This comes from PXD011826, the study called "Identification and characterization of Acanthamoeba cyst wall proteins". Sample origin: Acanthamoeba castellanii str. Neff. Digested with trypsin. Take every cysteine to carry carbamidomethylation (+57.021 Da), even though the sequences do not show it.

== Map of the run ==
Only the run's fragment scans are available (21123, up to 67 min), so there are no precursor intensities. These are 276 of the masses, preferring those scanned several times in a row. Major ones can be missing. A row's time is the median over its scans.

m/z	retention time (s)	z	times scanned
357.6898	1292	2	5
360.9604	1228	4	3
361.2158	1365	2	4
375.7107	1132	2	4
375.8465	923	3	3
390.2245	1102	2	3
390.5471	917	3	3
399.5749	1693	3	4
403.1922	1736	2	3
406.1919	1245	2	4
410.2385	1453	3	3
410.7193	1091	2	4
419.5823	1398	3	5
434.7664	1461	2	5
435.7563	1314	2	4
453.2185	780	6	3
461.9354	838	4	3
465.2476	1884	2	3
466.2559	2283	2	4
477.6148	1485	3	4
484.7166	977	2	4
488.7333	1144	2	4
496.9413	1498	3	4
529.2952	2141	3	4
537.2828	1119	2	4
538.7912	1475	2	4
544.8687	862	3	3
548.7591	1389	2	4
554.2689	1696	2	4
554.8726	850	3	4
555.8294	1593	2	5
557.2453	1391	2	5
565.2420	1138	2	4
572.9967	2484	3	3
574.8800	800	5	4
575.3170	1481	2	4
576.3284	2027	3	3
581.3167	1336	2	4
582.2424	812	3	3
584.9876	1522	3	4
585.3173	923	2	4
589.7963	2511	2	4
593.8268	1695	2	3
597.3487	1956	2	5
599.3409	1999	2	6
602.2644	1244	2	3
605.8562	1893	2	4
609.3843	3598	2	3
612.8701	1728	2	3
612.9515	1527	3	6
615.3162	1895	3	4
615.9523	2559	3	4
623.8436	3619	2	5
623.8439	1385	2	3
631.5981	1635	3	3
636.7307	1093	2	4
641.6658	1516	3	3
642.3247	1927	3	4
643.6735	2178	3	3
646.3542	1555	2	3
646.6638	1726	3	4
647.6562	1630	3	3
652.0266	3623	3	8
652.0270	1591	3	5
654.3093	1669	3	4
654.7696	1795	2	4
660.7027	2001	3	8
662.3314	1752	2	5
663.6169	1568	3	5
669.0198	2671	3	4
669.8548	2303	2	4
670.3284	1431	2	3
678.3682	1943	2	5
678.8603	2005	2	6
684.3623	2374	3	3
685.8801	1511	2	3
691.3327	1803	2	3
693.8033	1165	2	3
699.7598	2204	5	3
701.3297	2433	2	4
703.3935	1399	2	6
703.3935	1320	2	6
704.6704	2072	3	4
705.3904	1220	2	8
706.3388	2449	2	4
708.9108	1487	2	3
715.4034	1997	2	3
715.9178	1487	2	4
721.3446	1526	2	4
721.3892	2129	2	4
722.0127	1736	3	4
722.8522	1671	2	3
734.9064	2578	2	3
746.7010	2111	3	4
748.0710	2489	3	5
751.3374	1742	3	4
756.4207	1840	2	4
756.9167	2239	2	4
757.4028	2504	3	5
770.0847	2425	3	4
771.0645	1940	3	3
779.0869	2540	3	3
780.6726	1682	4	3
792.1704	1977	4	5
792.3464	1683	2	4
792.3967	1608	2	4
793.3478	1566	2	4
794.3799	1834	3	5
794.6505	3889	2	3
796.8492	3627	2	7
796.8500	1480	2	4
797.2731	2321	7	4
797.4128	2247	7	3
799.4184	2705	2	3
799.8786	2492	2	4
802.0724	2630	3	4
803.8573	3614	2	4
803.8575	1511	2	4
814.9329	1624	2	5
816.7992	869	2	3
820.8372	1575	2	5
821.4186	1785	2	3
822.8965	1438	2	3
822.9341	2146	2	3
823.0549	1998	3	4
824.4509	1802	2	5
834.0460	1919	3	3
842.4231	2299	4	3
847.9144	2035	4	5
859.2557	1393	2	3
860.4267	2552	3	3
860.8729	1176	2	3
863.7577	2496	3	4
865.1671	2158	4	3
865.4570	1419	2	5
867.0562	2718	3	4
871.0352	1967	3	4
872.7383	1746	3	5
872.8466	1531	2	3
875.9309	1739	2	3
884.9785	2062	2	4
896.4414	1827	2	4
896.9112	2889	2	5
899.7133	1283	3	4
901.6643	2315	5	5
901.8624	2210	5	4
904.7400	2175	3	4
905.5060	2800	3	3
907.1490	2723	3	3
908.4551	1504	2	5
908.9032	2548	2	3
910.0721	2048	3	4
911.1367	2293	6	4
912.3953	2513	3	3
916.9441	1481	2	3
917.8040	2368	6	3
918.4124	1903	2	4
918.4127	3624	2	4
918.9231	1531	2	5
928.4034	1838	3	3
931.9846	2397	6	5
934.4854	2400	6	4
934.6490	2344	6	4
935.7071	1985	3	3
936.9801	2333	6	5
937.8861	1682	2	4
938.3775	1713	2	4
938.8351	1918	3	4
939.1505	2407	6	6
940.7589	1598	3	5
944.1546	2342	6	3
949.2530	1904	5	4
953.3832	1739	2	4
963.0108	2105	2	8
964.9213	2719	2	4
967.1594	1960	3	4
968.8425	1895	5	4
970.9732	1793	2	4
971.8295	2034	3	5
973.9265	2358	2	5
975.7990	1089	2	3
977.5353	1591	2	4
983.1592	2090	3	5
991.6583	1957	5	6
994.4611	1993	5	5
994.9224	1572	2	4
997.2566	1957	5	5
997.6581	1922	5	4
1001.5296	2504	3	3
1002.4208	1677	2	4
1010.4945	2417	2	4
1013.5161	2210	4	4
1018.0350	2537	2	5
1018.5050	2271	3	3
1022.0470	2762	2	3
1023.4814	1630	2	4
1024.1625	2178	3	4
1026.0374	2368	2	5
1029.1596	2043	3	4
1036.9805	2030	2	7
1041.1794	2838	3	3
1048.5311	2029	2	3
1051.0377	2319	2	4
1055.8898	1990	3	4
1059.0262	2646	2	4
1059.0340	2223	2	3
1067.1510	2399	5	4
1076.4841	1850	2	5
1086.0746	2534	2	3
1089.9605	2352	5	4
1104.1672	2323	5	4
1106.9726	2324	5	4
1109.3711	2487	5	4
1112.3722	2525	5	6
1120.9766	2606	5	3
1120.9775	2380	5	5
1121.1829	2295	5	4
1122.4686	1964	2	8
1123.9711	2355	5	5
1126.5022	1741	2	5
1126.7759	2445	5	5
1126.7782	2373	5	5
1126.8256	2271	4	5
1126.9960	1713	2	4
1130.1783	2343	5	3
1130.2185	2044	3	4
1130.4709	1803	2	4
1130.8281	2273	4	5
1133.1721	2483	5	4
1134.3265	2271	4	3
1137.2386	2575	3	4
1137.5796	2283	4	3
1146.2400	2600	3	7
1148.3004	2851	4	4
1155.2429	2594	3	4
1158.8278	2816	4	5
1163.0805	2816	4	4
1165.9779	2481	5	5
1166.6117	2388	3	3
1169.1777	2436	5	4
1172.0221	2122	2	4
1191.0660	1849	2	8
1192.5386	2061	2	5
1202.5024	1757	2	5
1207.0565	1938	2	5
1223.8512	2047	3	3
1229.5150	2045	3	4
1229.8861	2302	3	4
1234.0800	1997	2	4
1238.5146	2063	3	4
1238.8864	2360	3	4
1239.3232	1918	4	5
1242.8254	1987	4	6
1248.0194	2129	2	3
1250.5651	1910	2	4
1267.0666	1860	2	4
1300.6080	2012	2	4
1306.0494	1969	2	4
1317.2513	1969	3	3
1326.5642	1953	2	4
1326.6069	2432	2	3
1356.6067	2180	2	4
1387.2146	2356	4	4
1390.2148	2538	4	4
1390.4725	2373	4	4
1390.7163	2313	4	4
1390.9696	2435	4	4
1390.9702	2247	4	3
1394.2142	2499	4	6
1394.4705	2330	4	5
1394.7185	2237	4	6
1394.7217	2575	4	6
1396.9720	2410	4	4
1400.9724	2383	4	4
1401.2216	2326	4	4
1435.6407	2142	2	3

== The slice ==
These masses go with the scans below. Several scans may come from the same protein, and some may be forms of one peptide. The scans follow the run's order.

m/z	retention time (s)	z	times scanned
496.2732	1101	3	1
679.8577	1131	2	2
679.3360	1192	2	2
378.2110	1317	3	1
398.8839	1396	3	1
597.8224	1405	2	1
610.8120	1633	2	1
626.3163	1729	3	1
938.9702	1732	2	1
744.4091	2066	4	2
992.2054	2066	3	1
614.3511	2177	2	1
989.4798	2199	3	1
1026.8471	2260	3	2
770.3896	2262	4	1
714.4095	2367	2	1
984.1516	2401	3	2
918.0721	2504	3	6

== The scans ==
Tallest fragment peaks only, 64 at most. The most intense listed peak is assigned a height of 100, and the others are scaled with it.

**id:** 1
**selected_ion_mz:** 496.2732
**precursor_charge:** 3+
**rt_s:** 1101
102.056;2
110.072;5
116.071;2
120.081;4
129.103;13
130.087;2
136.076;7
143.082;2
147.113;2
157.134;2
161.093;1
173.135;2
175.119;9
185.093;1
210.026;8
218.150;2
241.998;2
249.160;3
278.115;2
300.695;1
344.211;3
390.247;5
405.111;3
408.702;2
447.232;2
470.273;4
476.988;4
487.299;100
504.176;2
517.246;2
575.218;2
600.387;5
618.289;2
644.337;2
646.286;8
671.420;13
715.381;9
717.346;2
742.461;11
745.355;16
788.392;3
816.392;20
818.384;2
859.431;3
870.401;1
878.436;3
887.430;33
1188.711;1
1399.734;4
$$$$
Peptide: KICDEVAAIPSKR, probability 99%
Matched peaks: 487.299 (y4); 887.430 (b8); 816.392 (b7); 745.355 (b6); 671.420 (y6); 742.461 (y7); 175.119 (y1); 646.286 (b5); 390.247 (y3); 600.387 (y5); 470.273 (y4-NH3); 859.431 (a8); 405.111 (CDE internal); 504.176 (CDEV internal); 517.246 (b4); 143.082 (AA internal); 408.702 (b7 2+); 618.289 (a5); 102.056 (immonium E); 300.695 (y5 2+); 185.093 (PS internal); 870.401 (b8-NH3)

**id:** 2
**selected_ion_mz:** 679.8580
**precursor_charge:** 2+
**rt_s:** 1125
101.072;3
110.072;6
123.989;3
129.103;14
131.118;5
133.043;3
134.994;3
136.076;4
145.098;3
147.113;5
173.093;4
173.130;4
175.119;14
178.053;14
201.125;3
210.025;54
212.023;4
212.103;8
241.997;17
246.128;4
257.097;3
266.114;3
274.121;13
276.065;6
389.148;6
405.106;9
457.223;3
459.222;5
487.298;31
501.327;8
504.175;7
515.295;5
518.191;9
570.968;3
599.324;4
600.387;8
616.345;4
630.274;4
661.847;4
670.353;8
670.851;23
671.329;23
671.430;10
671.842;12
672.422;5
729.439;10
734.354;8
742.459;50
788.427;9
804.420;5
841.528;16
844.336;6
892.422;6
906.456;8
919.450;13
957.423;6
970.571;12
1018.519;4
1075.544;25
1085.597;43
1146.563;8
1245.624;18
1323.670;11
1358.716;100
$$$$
Against scan 1, this peptide measures about 128.10 Da lighter. The peaks in common include scan 1's y1, y4, y5, y6 and y7. Shifted by that mass: scan 1's b4 to 389.148 (b3 here), b5 to 518.191 (b4 here).
Peptide: ICDEVAAIPSKR, probability 99%
Matched peaks: 1358.716 (precursor); 742.459 (y7); 1085.597 (y10); 487.298 (y4); 670.851 (precursor-H2O 2+); 1245.624 (y11); 841.528 (y8); 175.119 (y1); 274.121 (b2); 970.571 (y9); 671.430 (y6); 518.191 (b4); 405.106 (CDE internal); 600.387 (y5); 504.175 (CDEV internal); 389.148 (b3); 246.128 (a2); 133.043 (immonium C(cam))

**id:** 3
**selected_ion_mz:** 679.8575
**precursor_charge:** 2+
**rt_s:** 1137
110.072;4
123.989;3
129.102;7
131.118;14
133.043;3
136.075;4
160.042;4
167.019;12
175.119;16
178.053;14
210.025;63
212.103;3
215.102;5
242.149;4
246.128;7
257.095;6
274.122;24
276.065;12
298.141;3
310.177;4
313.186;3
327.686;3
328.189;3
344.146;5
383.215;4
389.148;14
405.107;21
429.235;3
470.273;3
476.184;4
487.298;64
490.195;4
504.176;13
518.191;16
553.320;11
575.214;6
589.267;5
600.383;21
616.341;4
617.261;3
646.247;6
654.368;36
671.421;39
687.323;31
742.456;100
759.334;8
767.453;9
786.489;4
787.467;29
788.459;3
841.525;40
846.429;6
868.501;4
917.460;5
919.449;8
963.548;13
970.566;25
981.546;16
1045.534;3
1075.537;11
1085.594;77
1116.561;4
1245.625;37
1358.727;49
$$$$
Same precursor as scan 2 and at about the same time. Shared peaks include that scan's y4, y5, y6, y7, y8, y9, y10 and y11.
Peptide: ICDEVAAIPSKR, probability 99%
Matched peaks: 742.456 (y7); 1085.594 (y10); 487.298 (y4); 841.525 (y8); 671.421 (y6); 1245.625 (y11); 970.566 (y9); 274.122 (b2); 405.107 (CDE internal); 600.383 (y5); 518.191 (b4); 175.119 (y1); 389.148 (b3); 504.176 (CDEV internal); 276.065 (CD internal); 759.334 (b7); 246.128 (a2); 344.146 (DEV internal); 589.267 (a5); 490.195 (a4); 242.149 (VAA internal); 133.043 (immonium C(cam)); 470.273 (y4-NH3); 617.261 (b5); 313.186 (PSK internal)

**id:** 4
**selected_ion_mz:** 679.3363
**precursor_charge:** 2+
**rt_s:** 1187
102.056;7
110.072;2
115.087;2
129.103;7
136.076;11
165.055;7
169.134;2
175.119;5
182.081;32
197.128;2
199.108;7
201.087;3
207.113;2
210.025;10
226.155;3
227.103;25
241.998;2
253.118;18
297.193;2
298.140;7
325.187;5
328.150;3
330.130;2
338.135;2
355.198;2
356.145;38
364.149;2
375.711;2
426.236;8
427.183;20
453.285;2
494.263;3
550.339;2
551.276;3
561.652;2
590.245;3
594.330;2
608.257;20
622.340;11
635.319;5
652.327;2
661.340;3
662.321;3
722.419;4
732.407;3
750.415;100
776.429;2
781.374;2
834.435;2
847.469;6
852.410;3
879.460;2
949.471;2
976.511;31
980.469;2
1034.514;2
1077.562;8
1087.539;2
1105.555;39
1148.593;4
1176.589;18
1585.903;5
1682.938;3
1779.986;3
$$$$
Peptide: KPEAPVGAPEEAY, probability 99%
Matched peaks: 750.415 (b8); 1105.555 (b11); 356.145 (PEE internal); 182.081 (y1); 976.511 (b10); 227.103 (PE internal); 608.257 (y5); 427.183 (APEE internal); 1176.589 (b12); 253.118 (y2); 136.076 (immonium Y); 426.236 (b4); 1077.562 (a11); 298.140 (PEA internal); 102.056 (immonium E); 199.108 (PE-CO internal); 847.469 (b9); 325.187 (APVG internal); 1148.593 (a12); 722.419 (a8); 201.087 (EA internal); 590.245 (y5-H2O); 226.155 (b2); 732.407 (b8-H2O); 494.263 (PEAPV internal); 169.134 (PV-CO internal); 364.149 (y3-H2O); 375.711 (b8 2+); 338.135 (PEE-H2O internal); 1087.539 (b11-H2O); 355.198 (b3); 197.128 (PV internal); 330.130 (EEA internal)

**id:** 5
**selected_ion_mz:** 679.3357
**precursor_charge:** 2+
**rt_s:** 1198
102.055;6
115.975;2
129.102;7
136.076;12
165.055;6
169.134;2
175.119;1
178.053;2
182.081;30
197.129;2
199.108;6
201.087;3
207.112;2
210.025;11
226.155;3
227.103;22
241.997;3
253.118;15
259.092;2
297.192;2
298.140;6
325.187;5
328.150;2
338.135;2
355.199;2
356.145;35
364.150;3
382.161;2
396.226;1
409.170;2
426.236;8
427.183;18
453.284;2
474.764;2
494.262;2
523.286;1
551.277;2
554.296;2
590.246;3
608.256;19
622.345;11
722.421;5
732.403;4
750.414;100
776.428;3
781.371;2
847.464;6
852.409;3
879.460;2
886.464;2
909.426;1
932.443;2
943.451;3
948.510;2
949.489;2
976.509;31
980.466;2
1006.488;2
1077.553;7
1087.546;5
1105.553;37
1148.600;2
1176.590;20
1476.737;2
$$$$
Same precursor as scan 4 and at about the same time. Shared peaks include that scan's b8, b9, b10, b11, b12, y1, y2 and y5.
Peptide: KPEAPVGAPEEAY, probability 99%
Matched peaks: 750.414 (b8); 1105.553 (b11); 356.145 (PEE internal); 976.509 (b10); 182.081 (y1); 227.103 (PE internal); 1176.590 (b12); 608.256 (y5); 427.183 (APEE internal); 253.118 (y2); 136.076 (immonium Y); 426.236 (b4); 1077.553 (a11); 298.140 (PEA internal); 102.055 (immonium E); 847.464 (b9); 199.108 (PE-CO internal); 325.187 (APVG internal); 722.421 (a8); 1087.546 (b11-H2O); 732.403 (b8-H2O); 590.246 (y5-H2O); 226.155 (b2); 201.087 (EA internal); 364.150 (y3-H2O); 169.134 (PV-CO internal); 1148.600 (a12); 197.129 (PV internal); 494.262 (PEAPV internal); 948.510 (a10); 355.199 (b3); 338.135 (PEE-H2O internal); 932.443 (y9); 259.092 (EE internal); 382.161 (y3); 523.286 (b5)

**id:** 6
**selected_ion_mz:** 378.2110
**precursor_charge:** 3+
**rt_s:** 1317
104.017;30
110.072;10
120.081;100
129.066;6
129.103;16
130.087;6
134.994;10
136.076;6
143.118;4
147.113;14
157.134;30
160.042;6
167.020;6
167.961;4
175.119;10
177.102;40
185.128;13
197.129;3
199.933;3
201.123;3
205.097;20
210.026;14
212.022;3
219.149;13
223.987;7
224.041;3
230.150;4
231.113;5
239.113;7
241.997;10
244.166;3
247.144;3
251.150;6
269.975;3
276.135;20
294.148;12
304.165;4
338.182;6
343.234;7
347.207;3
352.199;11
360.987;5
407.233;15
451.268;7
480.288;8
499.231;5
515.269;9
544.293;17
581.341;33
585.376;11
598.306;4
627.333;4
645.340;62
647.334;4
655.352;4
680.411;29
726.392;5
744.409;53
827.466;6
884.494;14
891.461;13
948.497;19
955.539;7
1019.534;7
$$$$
Peptide: IAGFVTHLM(+15.99)K, probability 99%
Matched peaks: 120.081 (immonium F); 645.340 (y5); 744.409 (y6); 177.102 (GF-CO internal); 581.341 (y5-CH4SO); 157.134 (a2); 680.411 (y6-CH4SO); 276.135 (AGF internal); 205.097 (GF internal); 948.497 (y8); 544.293 (y4); 129.103 (y1-H2O); 407.233 (y3); 884.494 (y8-CH4SO); 147.113 (y1); 219.149 (FV-CO internal); 185.128 (b2); 294.148 (y2); 352.199 (THL internal); 110.072 (immonium H); 239.113 (TH internal); 1019.534 (y9); 343.234 (y3-CH4SO); 451.268 (VTHL internal); 955.539 (y9-CH4SO); 338.182 (VTH internal); 130.087 (y1-NH3); 129.066 (AG internal); 251.150 (HL internal); 726.392 (b7); 499.231 (THLM(+15.99) internal); 304.165 (GFV internal); 627.333 (y5-H2O); 230.150 (y2-CH4SO); 201.123 (VT internal); 247.144 (FV internal)

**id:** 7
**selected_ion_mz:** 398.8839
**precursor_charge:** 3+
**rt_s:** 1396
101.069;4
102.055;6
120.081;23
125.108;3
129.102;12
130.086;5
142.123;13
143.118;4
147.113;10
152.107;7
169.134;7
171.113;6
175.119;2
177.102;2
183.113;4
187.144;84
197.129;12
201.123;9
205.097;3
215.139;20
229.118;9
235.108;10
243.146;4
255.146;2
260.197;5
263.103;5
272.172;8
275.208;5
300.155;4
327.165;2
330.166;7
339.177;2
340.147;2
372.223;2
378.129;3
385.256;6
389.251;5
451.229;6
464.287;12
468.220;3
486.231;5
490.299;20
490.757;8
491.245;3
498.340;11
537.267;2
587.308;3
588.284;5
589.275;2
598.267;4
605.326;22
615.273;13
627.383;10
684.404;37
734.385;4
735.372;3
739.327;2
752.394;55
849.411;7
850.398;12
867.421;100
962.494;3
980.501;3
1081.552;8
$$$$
Peptide: LTLDFDTNKK, probability 99%
Matched peaks: 867.421 (y7); 187.144 (a2); 752.394 (y6); 120.081 (immonium F); 605.326 (y5); 215.139 (b2); 490.299 (y4); 129.102 (y1-H2O); 197.129 (b2-H2O); 850.398 (y7-NH3); 147.113 (y1); 235.108 (DF-CO internal); 201.123 (LD-CO internal); 229.118 (LD internal); 1081.552 (y9); 490.757 (y8 2+); 849.411 (y7-H2O); 330.166 (TLD internal); 263.103 (DF internal); 389.251 (y3); 130.086 (y1-NH3); 275.208 (y2); 243.146 (NK internal); 734.385 (y6-H2O); 980.501 (y8); 735.372 (y6-NH3); 962.494 (y8-H2O); 378.129 (DFD internal); 372.223 (y3-NH3)

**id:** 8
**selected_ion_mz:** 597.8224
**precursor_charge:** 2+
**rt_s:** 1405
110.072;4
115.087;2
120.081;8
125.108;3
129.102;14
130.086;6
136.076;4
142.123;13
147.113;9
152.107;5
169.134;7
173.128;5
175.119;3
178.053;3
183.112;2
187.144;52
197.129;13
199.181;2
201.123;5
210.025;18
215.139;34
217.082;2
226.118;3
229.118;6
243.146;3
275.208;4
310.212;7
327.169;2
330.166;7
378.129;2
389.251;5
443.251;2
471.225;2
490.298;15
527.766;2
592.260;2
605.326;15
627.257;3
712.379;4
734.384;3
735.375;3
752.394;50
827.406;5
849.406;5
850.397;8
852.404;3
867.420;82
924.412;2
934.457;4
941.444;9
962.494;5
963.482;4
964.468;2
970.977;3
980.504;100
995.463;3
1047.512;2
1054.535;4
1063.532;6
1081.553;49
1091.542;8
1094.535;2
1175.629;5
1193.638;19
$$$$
The same neutral mass as scan 7, at another charge and at about the same time. Shared peaks include scan 7's y2, y3, y4, y5, y6, y7, y8 and y9.
Peptide: LTLDFDTNKK, probability 99%
Matched peaks: 980.504 (y8); 867.420 (y7); 187.144 (a2); 752.394 (y6); 1081.553 (y9); 215.139 (b2); 490.298 (y4); 605.326 (y5); 129.102 (y1-H2O); 197.129 (b2-H2O); 147.113 (y1); 120.081 (immonium F); 850.397 (y7-NH3); 310.212 (b3-H2O); 330.166 (TLD internal); 130.086 (y1-NH3); 229.118 (LD internal); 849.406 (y7-H2O); 389.251 (y3); 962.494 (y8-H2O); 201.123 (LD-CO internal); 275.208 (y2); 963.482 (y8-NH3); 734.384 (y6-H2O); 243.146 (NK internal); 443.251 (b4); 217.082 (DT internal); 378.129 (DFD internal)

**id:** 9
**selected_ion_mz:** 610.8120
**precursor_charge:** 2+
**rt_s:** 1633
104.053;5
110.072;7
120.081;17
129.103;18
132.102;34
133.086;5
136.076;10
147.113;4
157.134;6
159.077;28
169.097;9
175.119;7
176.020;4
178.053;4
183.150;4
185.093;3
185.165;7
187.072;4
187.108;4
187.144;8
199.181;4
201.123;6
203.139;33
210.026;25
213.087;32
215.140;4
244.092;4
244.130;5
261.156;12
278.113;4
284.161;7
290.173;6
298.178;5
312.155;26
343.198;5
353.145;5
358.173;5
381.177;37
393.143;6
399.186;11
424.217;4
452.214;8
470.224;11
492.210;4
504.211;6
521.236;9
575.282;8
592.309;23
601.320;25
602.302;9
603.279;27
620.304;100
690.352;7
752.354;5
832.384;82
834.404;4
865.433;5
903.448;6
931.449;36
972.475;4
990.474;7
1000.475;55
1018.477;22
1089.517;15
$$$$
Peptide: KDNYVPDVSAL, probability 99%
Matched peaks: 620.304 (b5); 832.384 (b7); 1000.475 (b9-H2O); 931.449 (b8); 132.102 (y1); 203.139 (y2); 213.087 (PD internal); 159.077 (SA internal); 603.279 (b5-NH3); 312.155 (VPD internal); 601.320 (y6); 592.309 (a5); 1018.477 (b9); 1089.517 (b10); 470.224 (PDVSA internal); 399.186 (PDVS internal); 136.076 (immonium Y); 521.236 (b4); 602.302 (precursor-NH3 2+); 169.097 (VS-H2O internal); 290.173 (y3); 393.143 (DNY internal); 504.211 (b4-NH3); 358.173 (b3); 244.130 (b2); 492.210 (DNYV internal); 278.113 (NY internal); 187.108 (VS internal); 185.093 (PD-CO internal)

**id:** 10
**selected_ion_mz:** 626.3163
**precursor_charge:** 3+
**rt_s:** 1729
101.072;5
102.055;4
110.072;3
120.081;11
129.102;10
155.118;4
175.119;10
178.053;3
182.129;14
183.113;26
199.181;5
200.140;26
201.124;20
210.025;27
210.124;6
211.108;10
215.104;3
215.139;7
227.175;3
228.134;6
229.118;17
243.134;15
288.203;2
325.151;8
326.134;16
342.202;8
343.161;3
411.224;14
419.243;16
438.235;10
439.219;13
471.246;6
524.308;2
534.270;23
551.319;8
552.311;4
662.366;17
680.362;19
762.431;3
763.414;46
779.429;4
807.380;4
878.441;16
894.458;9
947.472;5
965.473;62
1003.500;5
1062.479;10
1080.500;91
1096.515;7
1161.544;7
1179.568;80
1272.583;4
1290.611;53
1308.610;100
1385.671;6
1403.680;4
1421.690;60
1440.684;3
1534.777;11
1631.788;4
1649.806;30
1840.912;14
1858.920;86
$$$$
Peptide: QVDLIEVDSDTKDMLR, probability 99%
Matched peaks: 1308.610 (y11); 1080.500 (y9); 1179.568 (y10); 965.473 (y8); 1421.690 (y12); 1290.611 (y11-H2O); 763.414 (y6); 1649.806 (y14); 200.140 (a2); 534.270 (y4); 201.124 (DL-CO internal); 680.362 (b6-H2O); 662.366 (y5); 229.118 (DL internal); 878.441 (y7); 326.134 (b3-NH3); 419.243 (y3); 243.134 (IE internal); 439.219 (b4-NH3); 1534.777 (y13); 438.235 (b4-H2O); 175.119 (y1); 211.108 (b2-NH3); 894.458 (b8-H2O); 342.202 (DLI internal); 325.151 (b3-H2O); 551.319 (b5-H2O); 1096.515 (b10-H2O); 215.139 (IE-CO internal); 210.124 (y3 2+); 228.134 (b2); 471.246 (DLIE internal); 101.072 (a1); 199.181 (LI-CO internal); 779.429 (b7-H2O); 1631.788 (y14-H2O); 102.055 (immonium E); 1403.680 (y12-H2O); 1440.684 (b13-H2O); 343.161 (b3); 227.175 (LI internal); 215.104 (VD internal); 288.203 (y2)

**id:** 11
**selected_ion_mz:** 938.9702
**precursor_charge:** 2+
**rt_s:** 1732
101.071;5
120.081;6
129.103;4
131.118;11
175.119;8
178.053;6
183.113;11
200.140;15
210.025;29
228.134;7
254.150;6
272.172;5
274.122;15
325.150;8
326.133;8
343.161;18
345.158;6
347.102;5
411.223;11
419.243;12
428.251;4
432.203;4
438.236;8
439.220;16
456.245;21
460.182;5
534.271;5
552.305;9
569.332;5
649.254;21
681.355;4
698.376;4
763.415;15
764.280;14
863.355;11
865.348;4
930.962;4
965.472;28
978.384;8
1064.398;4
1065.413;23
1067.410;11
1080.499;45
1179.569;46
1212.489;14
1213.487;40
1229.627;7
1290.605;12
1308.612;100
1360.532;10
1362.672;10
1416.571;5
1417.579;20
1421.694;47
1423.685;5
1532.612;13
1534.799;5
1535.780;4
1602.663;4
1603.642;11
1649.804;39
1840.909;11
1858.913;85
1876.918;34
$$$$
The same neutral mass as scan 10, at another charge and at about the same time. Recurring here: that scan's y4, y6, y8, y9, y10, y11, y12 and y14.
Peptide: QVDLIEVDSDTKDMLR, probability 99%
Matched peaks: 1308.612 (y11); 1421.694 (y12); 1179.569 (y10); 1080.499 (y9); 1649.804 (y14); 965.472 (y8); 456.245 (b4); 343.161 (b3); 439.220 (b4-NH3); 200.140 (a2); 763.415 (y6); 1290.605 (y11-H2O); 419.243 (y3); 552.305 (b5-NH3); 438.236 (b4-H2O); 325.150 (b3-H2O); 175.119 (y1); 326.133 (b3-NH3); 228.134 (b2); 534.271 (y4); 101.071 (a1); 569.332 (b5); 428.251 (a4); 698.376 (b6)

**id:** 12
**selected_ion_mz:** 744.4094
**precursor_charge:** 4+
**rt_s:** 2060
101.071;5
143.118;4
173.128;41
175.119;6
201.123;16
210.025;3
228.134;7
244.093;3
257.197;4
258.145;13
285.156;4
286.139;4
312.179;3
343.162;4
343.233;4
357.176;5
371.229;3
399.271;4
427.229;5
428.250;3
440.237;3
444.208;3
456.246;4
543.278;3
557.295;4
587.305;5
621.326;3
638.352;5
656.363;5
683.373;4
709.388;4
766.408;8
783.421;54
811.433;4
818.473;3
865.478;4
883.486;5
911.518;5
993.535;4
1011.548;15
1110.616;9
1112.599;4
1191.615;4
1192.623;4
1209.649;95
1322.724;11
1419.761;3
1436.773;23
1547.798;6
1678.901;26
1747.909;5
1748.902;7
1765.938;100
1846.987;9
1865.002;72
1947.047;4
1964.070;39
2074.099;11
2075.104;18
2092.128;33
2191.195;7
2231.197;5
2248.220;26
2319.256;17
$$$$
Peptide: SIGLGDLAGVQVVSLENLPSNKPVFQHR, probability 99%
Matched peaks: 1209.649 (y10); 1865.002 (y16); 783.421 (y6); 173.128 (a2); 1964.070 (y17); 2092.128 (y18); 2248.220 (y20); 1678.901 (y14); 1436.773 (y12); 2075.104 (y18-NH3); 2319.256 (y21); 201.123 (b2); 1011.548 (b11); 258.145 (b3); 1322.724 (y11); 1110.616 (b12); 1846.987 (y16-H2O); 766.408 (b9-H2O); 1748.902 (y15-NH3); 2191.195 (y19); 228.134 (VQ internal); 175.119 (y1); 1547.798 (y13-H2O); 357.176 (LEN internal); 427.229 (PSNK internal); 1747.909 (y15-H2O); 101.071 (immonium Q); 638.352 (b7-H2O); 587.305 (y4); 911.518 (y7); 656.363 (b7); 2231.197 (y20-NH3); 883.486 (b10); 343.162 (GLGD internal); 865.478 (b10-H2O); 343.233 (a4); 1192.623 (y10-NH3); 1112.599 (y9); 285.156 (GVQ internal); 993.535 (b11-H2O); 1947.047 (y17-NH3); 286.139 (LGD internal); 709.388 (b8-H2O); 444.208 (SLEN internal); 371.229 (b4); 428.250 (b5); 244.093 (EN internal); 1419.761 (y12-NH3); 543.278 (b6); 440.237 (y3); 312.179 (y2)

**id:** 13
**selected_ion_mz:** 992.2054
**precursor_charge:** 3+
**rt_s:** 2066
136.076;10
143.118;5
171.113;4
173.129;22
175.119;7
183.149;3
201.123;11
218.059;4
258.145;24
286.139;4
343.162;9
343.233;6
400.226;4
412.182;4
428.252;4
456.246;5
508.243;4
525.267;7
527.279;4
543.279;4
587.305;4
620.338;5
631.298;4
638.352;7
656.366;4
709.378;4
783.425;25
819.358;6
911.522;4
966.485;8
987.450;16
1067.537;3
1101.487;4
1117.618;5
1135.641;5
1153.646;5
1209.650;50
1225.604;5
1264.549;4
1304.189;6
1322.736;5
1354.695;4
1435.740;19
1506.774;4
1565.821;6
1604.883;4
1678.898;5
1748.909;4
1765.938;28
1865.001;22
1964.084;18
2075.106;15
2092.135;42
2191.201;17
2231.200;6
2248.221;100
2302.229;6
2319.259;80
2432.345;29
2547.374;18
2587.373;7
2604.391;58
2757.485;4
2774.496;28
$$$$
Same neutral mass as scan 12, in a different charge state and at about the same time. The peaks in common include scan 12's y11, y14, y16, y17, y18, y19, y20 and y21.
Peptide: SIGLGDLAGVQVVSLENLPSNKPVFQHR, probability 99%
Matched peaks: 2248.221 (y20); 2319.259 (y21); 2604.391 (y24); 1209.650 (y10); 2092.135 (y18); 2432.345 (y22); 2774.496 (y26); 783.425 (y6); 258.145 (b3); 173.129 (a2); 1865.001 (y16); 2547.374 (y23); 1964.084 (y17); 2191.201 (y19); 2075.106 (y18-NH3); 201.123 (b2); 343.162 (GLGD internal); 525.267 (b6-H2O); 175.119 (y1); 638.352 (b7-H2O); 2587.373 (y24-NH3); 2231.200 (y20-NH3); 2302.229 (y21-NH3); 1565.821 (y13); 1678.898 (y14); 1322.736 (y11); 143.118 (IG-CO internal); 171.113 (IG internal); 543.279 (b6); 911.522 (y7); 286.139 (LGD internal); 587.305 (y4); 428.252 (b5); 656.366 (b7); 2757.485 (y26-NH3)
Probably mixed in: GCYPIATNVGVLYADASGCYPNEAGVYNPAGMACPAGR/4 at m/z 991.69, with 218.059 (b2); 631.298 (y6); 819.358 (y8); 987.450 (y10); 1101.487 (y11); 1264.549 (y12)

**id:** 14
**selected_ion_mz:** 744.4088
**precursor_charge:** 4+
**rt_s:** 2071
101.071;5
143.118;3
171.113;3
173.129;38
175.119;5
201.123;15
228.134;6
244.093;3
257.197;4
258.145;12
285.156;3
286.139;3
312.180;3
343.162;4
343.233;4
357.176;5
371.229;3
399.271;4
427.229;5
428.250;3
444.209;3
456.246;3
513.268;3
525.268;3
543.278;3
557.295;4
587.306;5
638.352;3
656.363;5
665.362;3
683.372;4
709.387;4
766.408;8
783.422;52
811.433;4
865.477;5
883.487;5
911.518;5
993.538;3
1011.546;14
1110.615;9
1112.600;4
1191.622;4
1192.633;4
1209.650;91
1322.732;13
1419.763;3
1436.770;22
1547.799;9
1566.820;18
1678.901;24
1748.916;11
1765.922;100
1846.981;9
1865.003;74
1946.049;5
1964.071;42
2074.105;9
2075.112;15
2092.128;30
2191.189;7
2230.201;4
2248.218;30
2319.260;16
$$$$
Same precursor as scan 12 and at about the same time. Shared peaks include scan 12's y12, y14, y16, y17, y18, y19, y20 and y21.
Peptide: SIGLGDLAGVQVVSLENLPSNKPVFQHR, probability 99%
Matched peaks: 1765.922 (y15); 1209.650 (y10); 1865.003 (y16); 783.422 (y6); 1964.071 (y17); 173.129 (a2); 2092.128 (y18); 2248.218 (y20); 1678.901 (y14); 1436.770 (y12); 2319.260 (y21); 201.123 (b2); 2075.112 (y18-NH3); 1011.546 (b11); 1322.732 (y11); 258.145 (b3); 1110.615 (b12); 2074.105 (y18-H2O); 1547.799 (y13-H2O); 1846.981 (y16-H2O); 766.408 (b9-H2O); 2191.189 (y19); 228.134 (VQ internal); 865.477 (b10-H2O); 427.229 (PSNK internal); 357.176 (LEN internal); 175.119 (y1); 883.487 (b10); 911.518 (y7); 656.363 (b7); 101.071 (immonium Q); 1946.049 (y17-H2O); 587.306 (y4); 343.233 (a4); 2230.201 (y20-H2O); 343.162 (GLGD internal); 1112.600 (y9); 709.387 (b8-H2O); 286.139 (LGD internal); 285.156 (GVQ internal); 143.118 (IG-CO internal); 543.278 (b6); 525.268 (b6-H2O); 244.093 (EN internal); 638.352 (b7-H2O); 171.113 (IG internal); 444.209 (SLEN internal); 428.250 (b5); 371.229 (b4); 312.180 (y2); 993.538 (b11-H2O)

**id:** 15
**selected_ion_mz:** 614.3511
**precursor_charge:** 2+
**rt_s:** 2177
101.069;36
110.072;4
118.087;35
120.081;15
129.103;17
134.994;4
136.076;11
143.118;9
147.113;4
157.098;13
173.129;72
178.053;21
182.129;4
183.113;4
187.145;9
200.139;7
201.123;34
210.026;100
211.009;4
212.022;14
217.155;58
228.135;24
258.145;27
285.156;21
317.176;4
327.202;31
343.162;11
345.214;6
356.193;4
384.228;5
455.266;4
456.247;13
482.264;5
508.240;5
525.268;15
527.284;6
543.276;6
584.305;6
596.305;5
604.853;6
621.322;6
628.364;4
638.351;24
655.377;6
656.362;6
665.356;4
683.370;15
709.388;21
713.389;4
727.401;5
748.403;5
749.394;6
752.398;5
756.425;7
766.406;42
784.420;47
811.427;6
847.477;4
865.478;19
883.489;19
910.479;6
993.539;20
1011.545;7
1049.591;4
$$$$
Compared with scan 13, this peptide measures about 1746.91 Da lighter. The peaks in common include that scan's b2, b3, b6 and b7.
Peptide: SIGLGDLAGVQVV, probability 99%
Matched peaks: 173.129 (a2); 217.155 (y2); 784.420 (b9); 766.406 (b9-H2O); 118.087 (y1); 201.123 (b2); 327.202 (y3-H2O); 258.145 (b3); 228.135 (VQ internal); 638.351 (b7-H2O); 709.388 (b8-H2O); 285.156 (GVQ internal); 993.539 (b11-H2O); 865.478 (b10-H2O); 883.489 (b10); 129.103 (GV-CO internal); 525.268 (b6-H2O); 157.098 (GV internal); 343.162 (GLGD internal); 200.139 (VQ-CO internal); 1011.545 (b11); 756.425 (a9); 656.362 (b7); 543.276 (b6); 345.214 (y3); 727.401 (b8); 356.193 (AGVQ internal); 628.364 (a7); 183.113 (b2-H2O)

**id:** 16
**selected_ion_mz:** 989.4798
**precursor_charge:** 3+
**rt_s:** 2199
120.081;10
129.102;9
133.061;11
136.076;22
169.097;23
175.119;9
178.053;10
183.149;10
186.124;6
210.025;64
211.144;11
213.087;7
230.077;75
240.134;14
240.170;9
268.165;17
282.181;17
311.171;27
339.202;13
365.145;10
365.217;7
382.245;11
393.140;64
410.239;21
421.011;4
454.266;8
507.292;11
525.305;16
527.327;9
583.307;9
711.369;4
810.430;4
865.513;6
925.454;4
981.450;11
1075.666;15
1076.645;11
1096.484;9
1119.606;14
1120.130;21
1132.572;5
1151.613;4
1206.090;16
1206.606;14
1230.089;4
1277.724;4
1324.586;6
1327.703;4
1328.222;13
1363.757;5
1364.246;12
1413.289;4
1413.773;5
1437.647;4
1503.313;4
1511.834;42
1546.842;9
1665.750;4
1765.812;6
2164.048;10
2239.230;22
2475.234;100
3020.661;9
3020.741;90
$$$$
Peptide: DNYVPDVSALQVDLIEVDSDTKDM(+15.99)LR, probability 90%
Matched peaks: 2475.234 (y22); 230.077 (b2); 393.140 (b3); 136.076 (immonium Y); 981.450 (y8); 2164.048 (y19); 365.145 (a3); 175.119 (y1); 1096.484 (y9); 583.307 (PDVSAL internal); 1324.586 (y11)

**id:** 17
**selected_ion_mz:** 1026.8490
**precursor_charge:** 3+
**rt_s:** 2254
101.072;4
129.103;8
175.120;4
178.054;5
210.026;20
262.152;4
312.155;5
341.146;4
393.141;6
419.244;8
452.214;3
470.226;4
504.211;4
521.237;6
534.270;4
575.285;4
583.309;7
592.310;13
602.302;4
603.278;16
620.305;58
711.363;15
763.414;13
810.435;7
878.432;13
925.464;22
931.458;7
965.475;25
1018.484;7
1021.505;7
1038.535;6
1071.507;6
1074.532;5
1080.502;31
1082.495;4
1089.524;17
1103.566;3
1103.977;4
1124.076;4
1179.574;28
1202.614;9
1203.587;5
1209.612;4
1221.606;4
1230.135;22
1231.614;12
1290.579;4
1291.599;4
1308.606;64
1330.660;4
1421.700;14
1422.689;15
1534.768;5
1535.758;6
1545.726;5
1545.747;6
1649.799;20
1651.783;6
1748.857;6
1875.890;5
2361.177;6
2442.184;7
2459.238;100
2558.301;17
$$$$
Compared with scan 10, this peptide measures about 1201.60 Da heavier. Shared peaks include scan 10's y7, y8, y9, y10, y11, y12, y13 and y14.
Peptide: KDNYVPDVSALQVDLIEVDSDTKDMLR, probability 99%
Matched peaks: 2459.238 (y22); 1308.606 (y11); 620.305 (b5); 1080.502 (y9); 1179.574 (y10); 965.475 (y8); 1230.135 (y22 2+); 1649.799 (y14); 1089.524 (b10); 2558.301 (y23); 603.278 (b5-NH3); 711.363 (y12 2+); 1421.700 (y12); 592.310 (a5); 763.414 (y6); 878.432 (y7); 1202.614 (b11); 419.244 (y3); 2442.184 (y22-NH3); 931.458 (b8); 583.309 (PDVSAL internal); 1018.484 (b9); 521.237 (b4); 1071.507 (b10-H2O); 393.141 (DNY internal); 1748.857 (y15); 1074.532 (y19 2+); 1534.768 (y13); 312.155 (VPD internal); 1330.660 (b12); 504.211 (b4-NH3); 534.270 (y4); 101.072 (immonium Q); 175.120 (y1); 1290.579 (y11-H2O); 1221.606 (y22-NH3 2+); 470.226 (PDVSA internal); 1291.599 (y11-NH3); 341.146 (b3-NH3); 602.302 (b5-H2O); 1124.076 (y20 2+)

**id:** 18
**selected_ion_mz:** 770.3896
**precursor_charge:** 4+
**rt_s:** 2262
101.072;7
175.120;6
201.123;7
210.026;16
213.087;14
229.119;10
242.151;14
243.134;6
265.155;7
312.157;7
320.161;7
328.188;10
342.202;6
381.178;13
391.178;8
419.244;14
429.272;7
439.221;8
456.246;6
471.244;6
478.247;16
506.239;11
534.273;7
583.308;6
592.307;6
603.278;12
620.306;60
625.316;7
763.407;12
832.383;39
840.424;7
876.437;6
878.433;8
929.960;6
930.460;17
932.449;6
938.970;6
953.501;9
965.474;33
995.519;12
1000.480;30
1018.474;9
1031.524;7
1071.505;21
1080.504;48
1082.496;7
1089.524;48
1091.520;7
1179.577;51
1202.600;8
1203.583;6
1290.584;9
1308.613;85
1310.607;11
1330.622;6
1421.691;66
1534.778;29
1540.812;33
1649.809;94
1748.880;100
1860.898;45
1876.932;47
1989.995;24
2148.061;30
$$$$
Same neutral mass as scan 17, in a different charge state and at about the same time. The peaks in common include that scan's y8, y9, y10, y11, y12, y13, y14 and y15.
Peptide: KDNYVPDVSALQVDLIEVDSDTKDMLR, probability 99%
Matched peaks: 1748.880 (y15); 1649.809 (y14); 1308.613 (y11); 1421.691 (y12); 620.306 (b5); 1179.577 (y10); 1080.504 (y9); 1089.524 (b10); 1876.932 (y16); 832.383 (b7); 965.474 (y8); 1000.480 (b9-H2O); 2148.061 (y19); 1534.778 (y13); 1989.995 (y17); 1071.505 (b10-H2O); 930.460 (y16-NH3 2+); 213.087 (PD internal); 242.151 (LQ internal); 419.244 (y3); 995.519 (y17 2+); 603.278 (b5-NH3); 763.407 (y6); 328.188 (VDL internal); 229.119 (DL internal); 1018.474 (b9); 1290.584 (y11-H2O); 878.433 (y7); 1202.600 (b11); 312.157 (VPD internal); 201.123 (DL-CO internal); 101.072 (immonium Q); 534.273 (y4); 342.202 (DLI internal); 592.307 (a5); 243.134 (IE internal); 456.246 (LQVD internal); 583.308 (PDVSAL internal); 175.120 (y1); 938.970 (y16 2+); 471.244 (DLIE internal); 929.960 (y16-H2O 2+)

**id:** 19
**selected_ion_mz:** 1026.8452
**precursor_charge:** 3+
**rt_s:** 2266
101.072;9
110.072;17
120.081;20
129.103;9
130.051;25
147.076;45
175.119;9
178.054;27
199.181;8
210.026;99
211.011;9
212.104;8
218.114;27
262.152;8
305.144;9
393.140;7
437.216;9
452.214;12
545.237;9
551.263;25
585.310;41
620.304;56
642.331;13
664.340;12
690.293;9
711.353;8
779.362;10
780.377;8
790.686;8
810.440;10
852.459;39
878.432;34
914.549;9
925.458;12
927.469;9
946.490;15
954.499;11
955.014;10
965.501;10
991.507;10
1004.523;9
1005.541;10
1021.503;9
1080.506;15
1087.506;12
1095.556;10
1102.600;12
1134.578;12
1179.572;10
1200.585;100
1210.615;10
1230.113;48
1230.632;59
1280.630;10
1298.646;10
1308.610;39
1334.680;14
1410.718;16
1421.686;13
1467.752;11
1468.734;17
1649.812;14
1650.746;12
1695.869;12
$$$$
Same precursor as scan 17 and at about the same time. Recurring here: scan 17's y7, y9, y10, y11, y12, y12 2+, y14 and y22 2+.
Peptide: KDNYVPDVSALQVDLIEVDSDTKDMLR, probability 90%
Matched peaks: 1200.585 (b22-NH3 2+); 620.304 (b5); 1230.113 (y22 2+); 1308.610 (y11); 878.432 (y7); 1080.506 (y9); 1649.812 (y14); 1421.686 (y12); 1179.572 (y10); 991.507 (b18-NH3 2+); 175.119 (y1); 101.072 (immonium Q); 711.353 (y12 2+); 393.140 (DNY internal)

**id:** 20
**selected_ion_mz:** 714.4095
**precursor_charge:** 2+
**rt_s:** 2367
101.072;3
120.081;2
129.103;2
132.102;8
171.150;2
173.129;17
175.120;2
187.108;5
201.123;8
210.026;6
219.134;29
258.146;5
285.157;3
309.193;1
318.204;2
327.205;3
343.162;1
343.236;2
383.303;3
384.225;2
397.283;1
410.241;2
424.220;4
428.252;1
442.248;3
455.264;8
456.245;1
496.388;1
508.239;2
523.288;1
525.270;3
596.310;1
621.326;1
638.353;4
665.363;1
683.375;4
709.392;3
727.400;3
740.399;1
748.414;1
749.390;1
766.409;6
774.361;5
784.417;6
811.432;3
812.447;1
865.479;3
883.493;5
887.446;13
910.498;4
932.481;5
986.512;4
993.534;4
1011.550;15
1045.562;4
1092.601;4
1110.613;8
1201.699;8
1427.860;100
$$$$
Relative to scan 15, this peptide measures about 200.12 Da heavier. Shared peaks include that scan's b2, b3, b8, b9, b10 and b11. Shifted by that mass: that scan's y1 to 318.204 (y3 here).
Peptide: SIGLGDLAGVQVVSL, probability 99%
Matched peaks: 219.134 (y2); 173.129 (a2); 1011.550 (b11); 132.102 (y1); 201.123 (b2); 1110.613 (b12); 766.409 (b9-H2O); 784.417 (b9); 883.493 (b10); 258.146 (b3); 1092.601 (b12-H2O); 638.353 (b7-H2O); 993.534 (b11-H2O); 285.157 (GVQ internal); 865.479 (b10-H2O); 709.392 (b8-H2O); 525.270 (b6-H2O); 101.072 (immonium Q); 727.400 (b8); 327.205 (VQV internal); 384.225 (GVQV internal); 318.204 (y3); 410.241 (b5-H2O); 428.252 (b5); 343.162 (GLGD internal)

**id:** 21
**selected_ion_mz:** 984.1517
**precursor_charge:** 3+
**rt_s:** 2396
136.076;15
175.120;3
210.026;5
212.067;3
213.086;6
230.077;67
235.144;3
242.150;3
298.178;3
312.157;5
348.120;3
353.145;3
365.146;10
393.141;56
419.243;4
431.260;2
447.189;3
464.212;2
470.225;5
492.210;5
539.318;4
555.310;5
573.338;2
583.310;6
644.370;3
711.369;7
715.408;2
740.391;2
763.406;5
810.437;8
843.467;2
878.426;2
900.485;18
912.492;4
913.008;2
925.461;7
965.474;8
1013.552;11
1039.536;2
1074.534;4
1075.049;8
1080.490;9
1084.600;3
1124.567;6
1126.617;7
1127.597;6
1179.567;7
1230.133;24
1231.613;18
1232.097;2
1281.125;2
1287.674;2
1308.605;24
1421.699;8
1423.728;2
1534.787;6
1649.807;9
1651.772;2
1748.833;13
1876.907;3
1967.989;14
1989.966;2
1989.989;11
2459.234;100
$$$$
Compared with scan 16, this peptide measures about 15.98 Da lighter. Shared peaks include that scan's b2, b3 and y1. Shifted by that mass: scan 16's y8 to 965.474, y9 to 1080.490, y11 to 1308.605, y22 to 2459.234.
Peptide: DNYVPDVSALQVDLIEVDSDTKDMLR, probability 99%
Matched peaks: 2459.234 (y22); 230.077 (b2); 393.141 (b3); 1308.605 (y11); 1230.133 (y22 2+); 136.076 (immonium Y); 1967.989 (b18-H2O); 1989.989 (y17); 365.146 (a3); 1080.490 (y9); 1649.807 (y14); 965.474 (y8); 1421.699 (y12); 1179.567 (y10); 1534.787 (y13); 213.086 (PD internal); 583.310 (PDVSAL internal); 312.157 (VPD internal); 492.210 (b4); 470.225 (PDVSA internal); 763.406 (y6); 1074.534 (y19 2+); 419.243 (y3); 1876.907 (y16); 175.120 (y1); 242.150 (LQ internal); 212.067 (b2-H2O); 878.426 (y7); 464.212 (a4)
Probably mixed in: AENKTIQDIIPSLLQNSALGQAAAAAAAAK/3 at m/z 983.87, with 431.260 (y5); 573.338 (y7); 644.370 (y8); 715.408 (y9); 843.467 (y10); 900.485 (y11); 1126.617 (b10)

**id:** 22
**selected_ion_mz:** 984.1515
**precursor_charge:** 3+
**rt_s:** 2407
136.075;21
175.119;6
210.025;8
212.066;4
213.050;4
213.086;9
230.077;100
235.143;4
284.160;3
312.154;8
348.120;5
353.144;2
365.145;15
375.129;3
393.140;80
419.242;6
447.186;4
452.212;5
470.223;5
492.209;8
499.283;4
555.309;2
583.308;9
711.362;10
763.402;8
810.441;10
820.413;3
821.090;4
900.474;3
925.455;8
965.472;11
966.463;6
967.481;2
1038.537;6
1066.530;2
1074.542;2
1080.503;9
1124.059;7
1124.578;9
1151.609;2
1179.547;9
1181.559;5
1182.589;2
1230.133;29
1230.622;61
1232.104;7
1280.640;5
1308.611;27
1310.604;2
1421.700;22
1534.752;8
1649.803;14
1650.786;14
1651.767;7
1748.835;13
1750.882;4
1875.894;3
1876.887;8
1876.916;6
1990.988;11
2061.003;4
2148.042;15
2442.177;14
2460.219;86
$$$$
Same precursor as scan 21 and at about the same time. Shared peaks include scan 21's y9, y10, y11, y12, y14, y16, y19 2+ and y22 2+.
Peptide: DNYVPDVSALQVDLIEVDSDTKDMLR, probability 99%
Matched peaks: 230.077 (b2); 393.140 (b3); 1230.133 (y22 2+); 1308.611 (y11); 1421.700 (y12); 136.075 (immonium Y); 365.145 (a3); 2442.177 (y22-NH3); 1649.803 (y14); 965.472 (y8); 711.362 (y12 2+); 1080.503 (y9); 1179.547 (y10); 583.308 (PDVSAL internal); 213.086 (PD internal); 492.209 (b4); 312.154 (VPD internal); 763.402 (y6); 1534.752 (y13); 1124.059 (y20 2+); 175.119 (y1); 419.242 (y3); 1876.916 (y16); 470.223 (PDVSA internal); 213.050 (b2-NH3); 212.066 (b2-H2O); 375.129 (b3-H2O); 1074.542 (y19 2+)

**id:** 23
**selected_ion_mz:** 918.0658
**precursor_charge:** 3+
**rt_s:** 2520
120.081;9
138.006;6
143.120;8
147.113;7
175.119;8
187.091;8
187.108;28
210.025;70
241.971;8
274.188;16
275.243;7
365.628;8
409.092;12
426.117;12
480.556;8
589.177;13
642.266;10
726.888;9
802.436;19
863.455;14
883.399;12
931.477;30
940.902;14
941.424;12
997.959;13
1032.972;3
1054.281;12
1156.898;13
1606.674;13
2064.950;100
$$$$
Peptide: no peptide assigned

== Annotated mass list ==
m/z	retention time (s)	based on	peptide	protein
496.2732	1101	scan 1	KICDEVAAIPSKR	Ribosomal protein S17, putative (L8HA34)
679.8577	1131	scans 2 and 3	ICDEVAAIPSKR	Ribosomal protein S17, putative (L8HA34)
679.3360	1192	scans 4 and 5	KPEAPVGAPEEAY	Ribosomal protein S17, putative (L8HA34)
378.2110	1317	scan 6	IAGFVTHLM(+15.99)K	Ribosomal protein S17, putative (L8HA34)
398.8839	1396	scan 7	LTLDFDTNKK	Ribosomal protein S17, putative (L8HA34)
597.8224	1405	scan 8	LTLDFDTNKK	Ribosomal protein S17, putative (L8HA34)
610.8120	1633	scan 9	KDNYVPDVSAL	Ribosomal protein S17, putative (L8HA34)
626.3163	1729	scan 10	QVDLIEVDSDTKDMLR	Ribosomal protein S17, putative (L8HA34)
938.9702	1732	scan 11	QVDLIEVDSDTKDMLR	Ribosomal protein S17, putative (L8HA34)
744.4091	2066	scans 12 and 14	SIGLGDLAGVQVVSLENLPSNKPVFQHR	Ribosomal protein S17, putative (L8HA34)
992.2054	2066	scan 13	SIGLGDLAGVQVVSLENLPSNKPVFQHR	Ribosomal protein S17, putative (L8HA34)
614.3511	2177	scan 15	SIGLGDLAGVQVV	Ribosomal protein S17, putative (L8HA34)
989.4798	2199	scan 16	DNYVPDVSALQVDLIEVDSDTKDM(+15.99)LR	Ribosomal protein S17, putative (L8HA34)
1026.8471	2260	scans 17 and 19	KDNYVPDVSALQVDLIEVDSDTKDMLR	Ribosomal protein S17, putative (L8HA34)
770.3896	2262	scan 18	KDNYVPDVSALQVDLIEVDSDTKDMLR	Ribosomal protein S17, putative (L8HA34)
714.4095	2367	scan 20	SIGLGDLAGVQVVSL	Ribosomal protein S17, putative (L8HA34)
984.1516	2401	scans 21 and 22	DNYVPDVSALQVDLIEVDSDTKDMLR	Ribosomal protein S17, putative (L8HA34)
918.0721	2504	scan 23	unassigned	-

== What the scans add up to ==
- Scans 1, 2, 3, 4, 5, 6, 7, 8, 9, 10, 11, 12, 13, 14, 15, 16, 17, 18, 19, 20, 21 and 22: 12 peptides of Ribosomal protein S17, putative (ACA1_181970, L8HA34). These scans cover residues 24-45, 50-59, 81-135 and 156-168 of its 168 residues.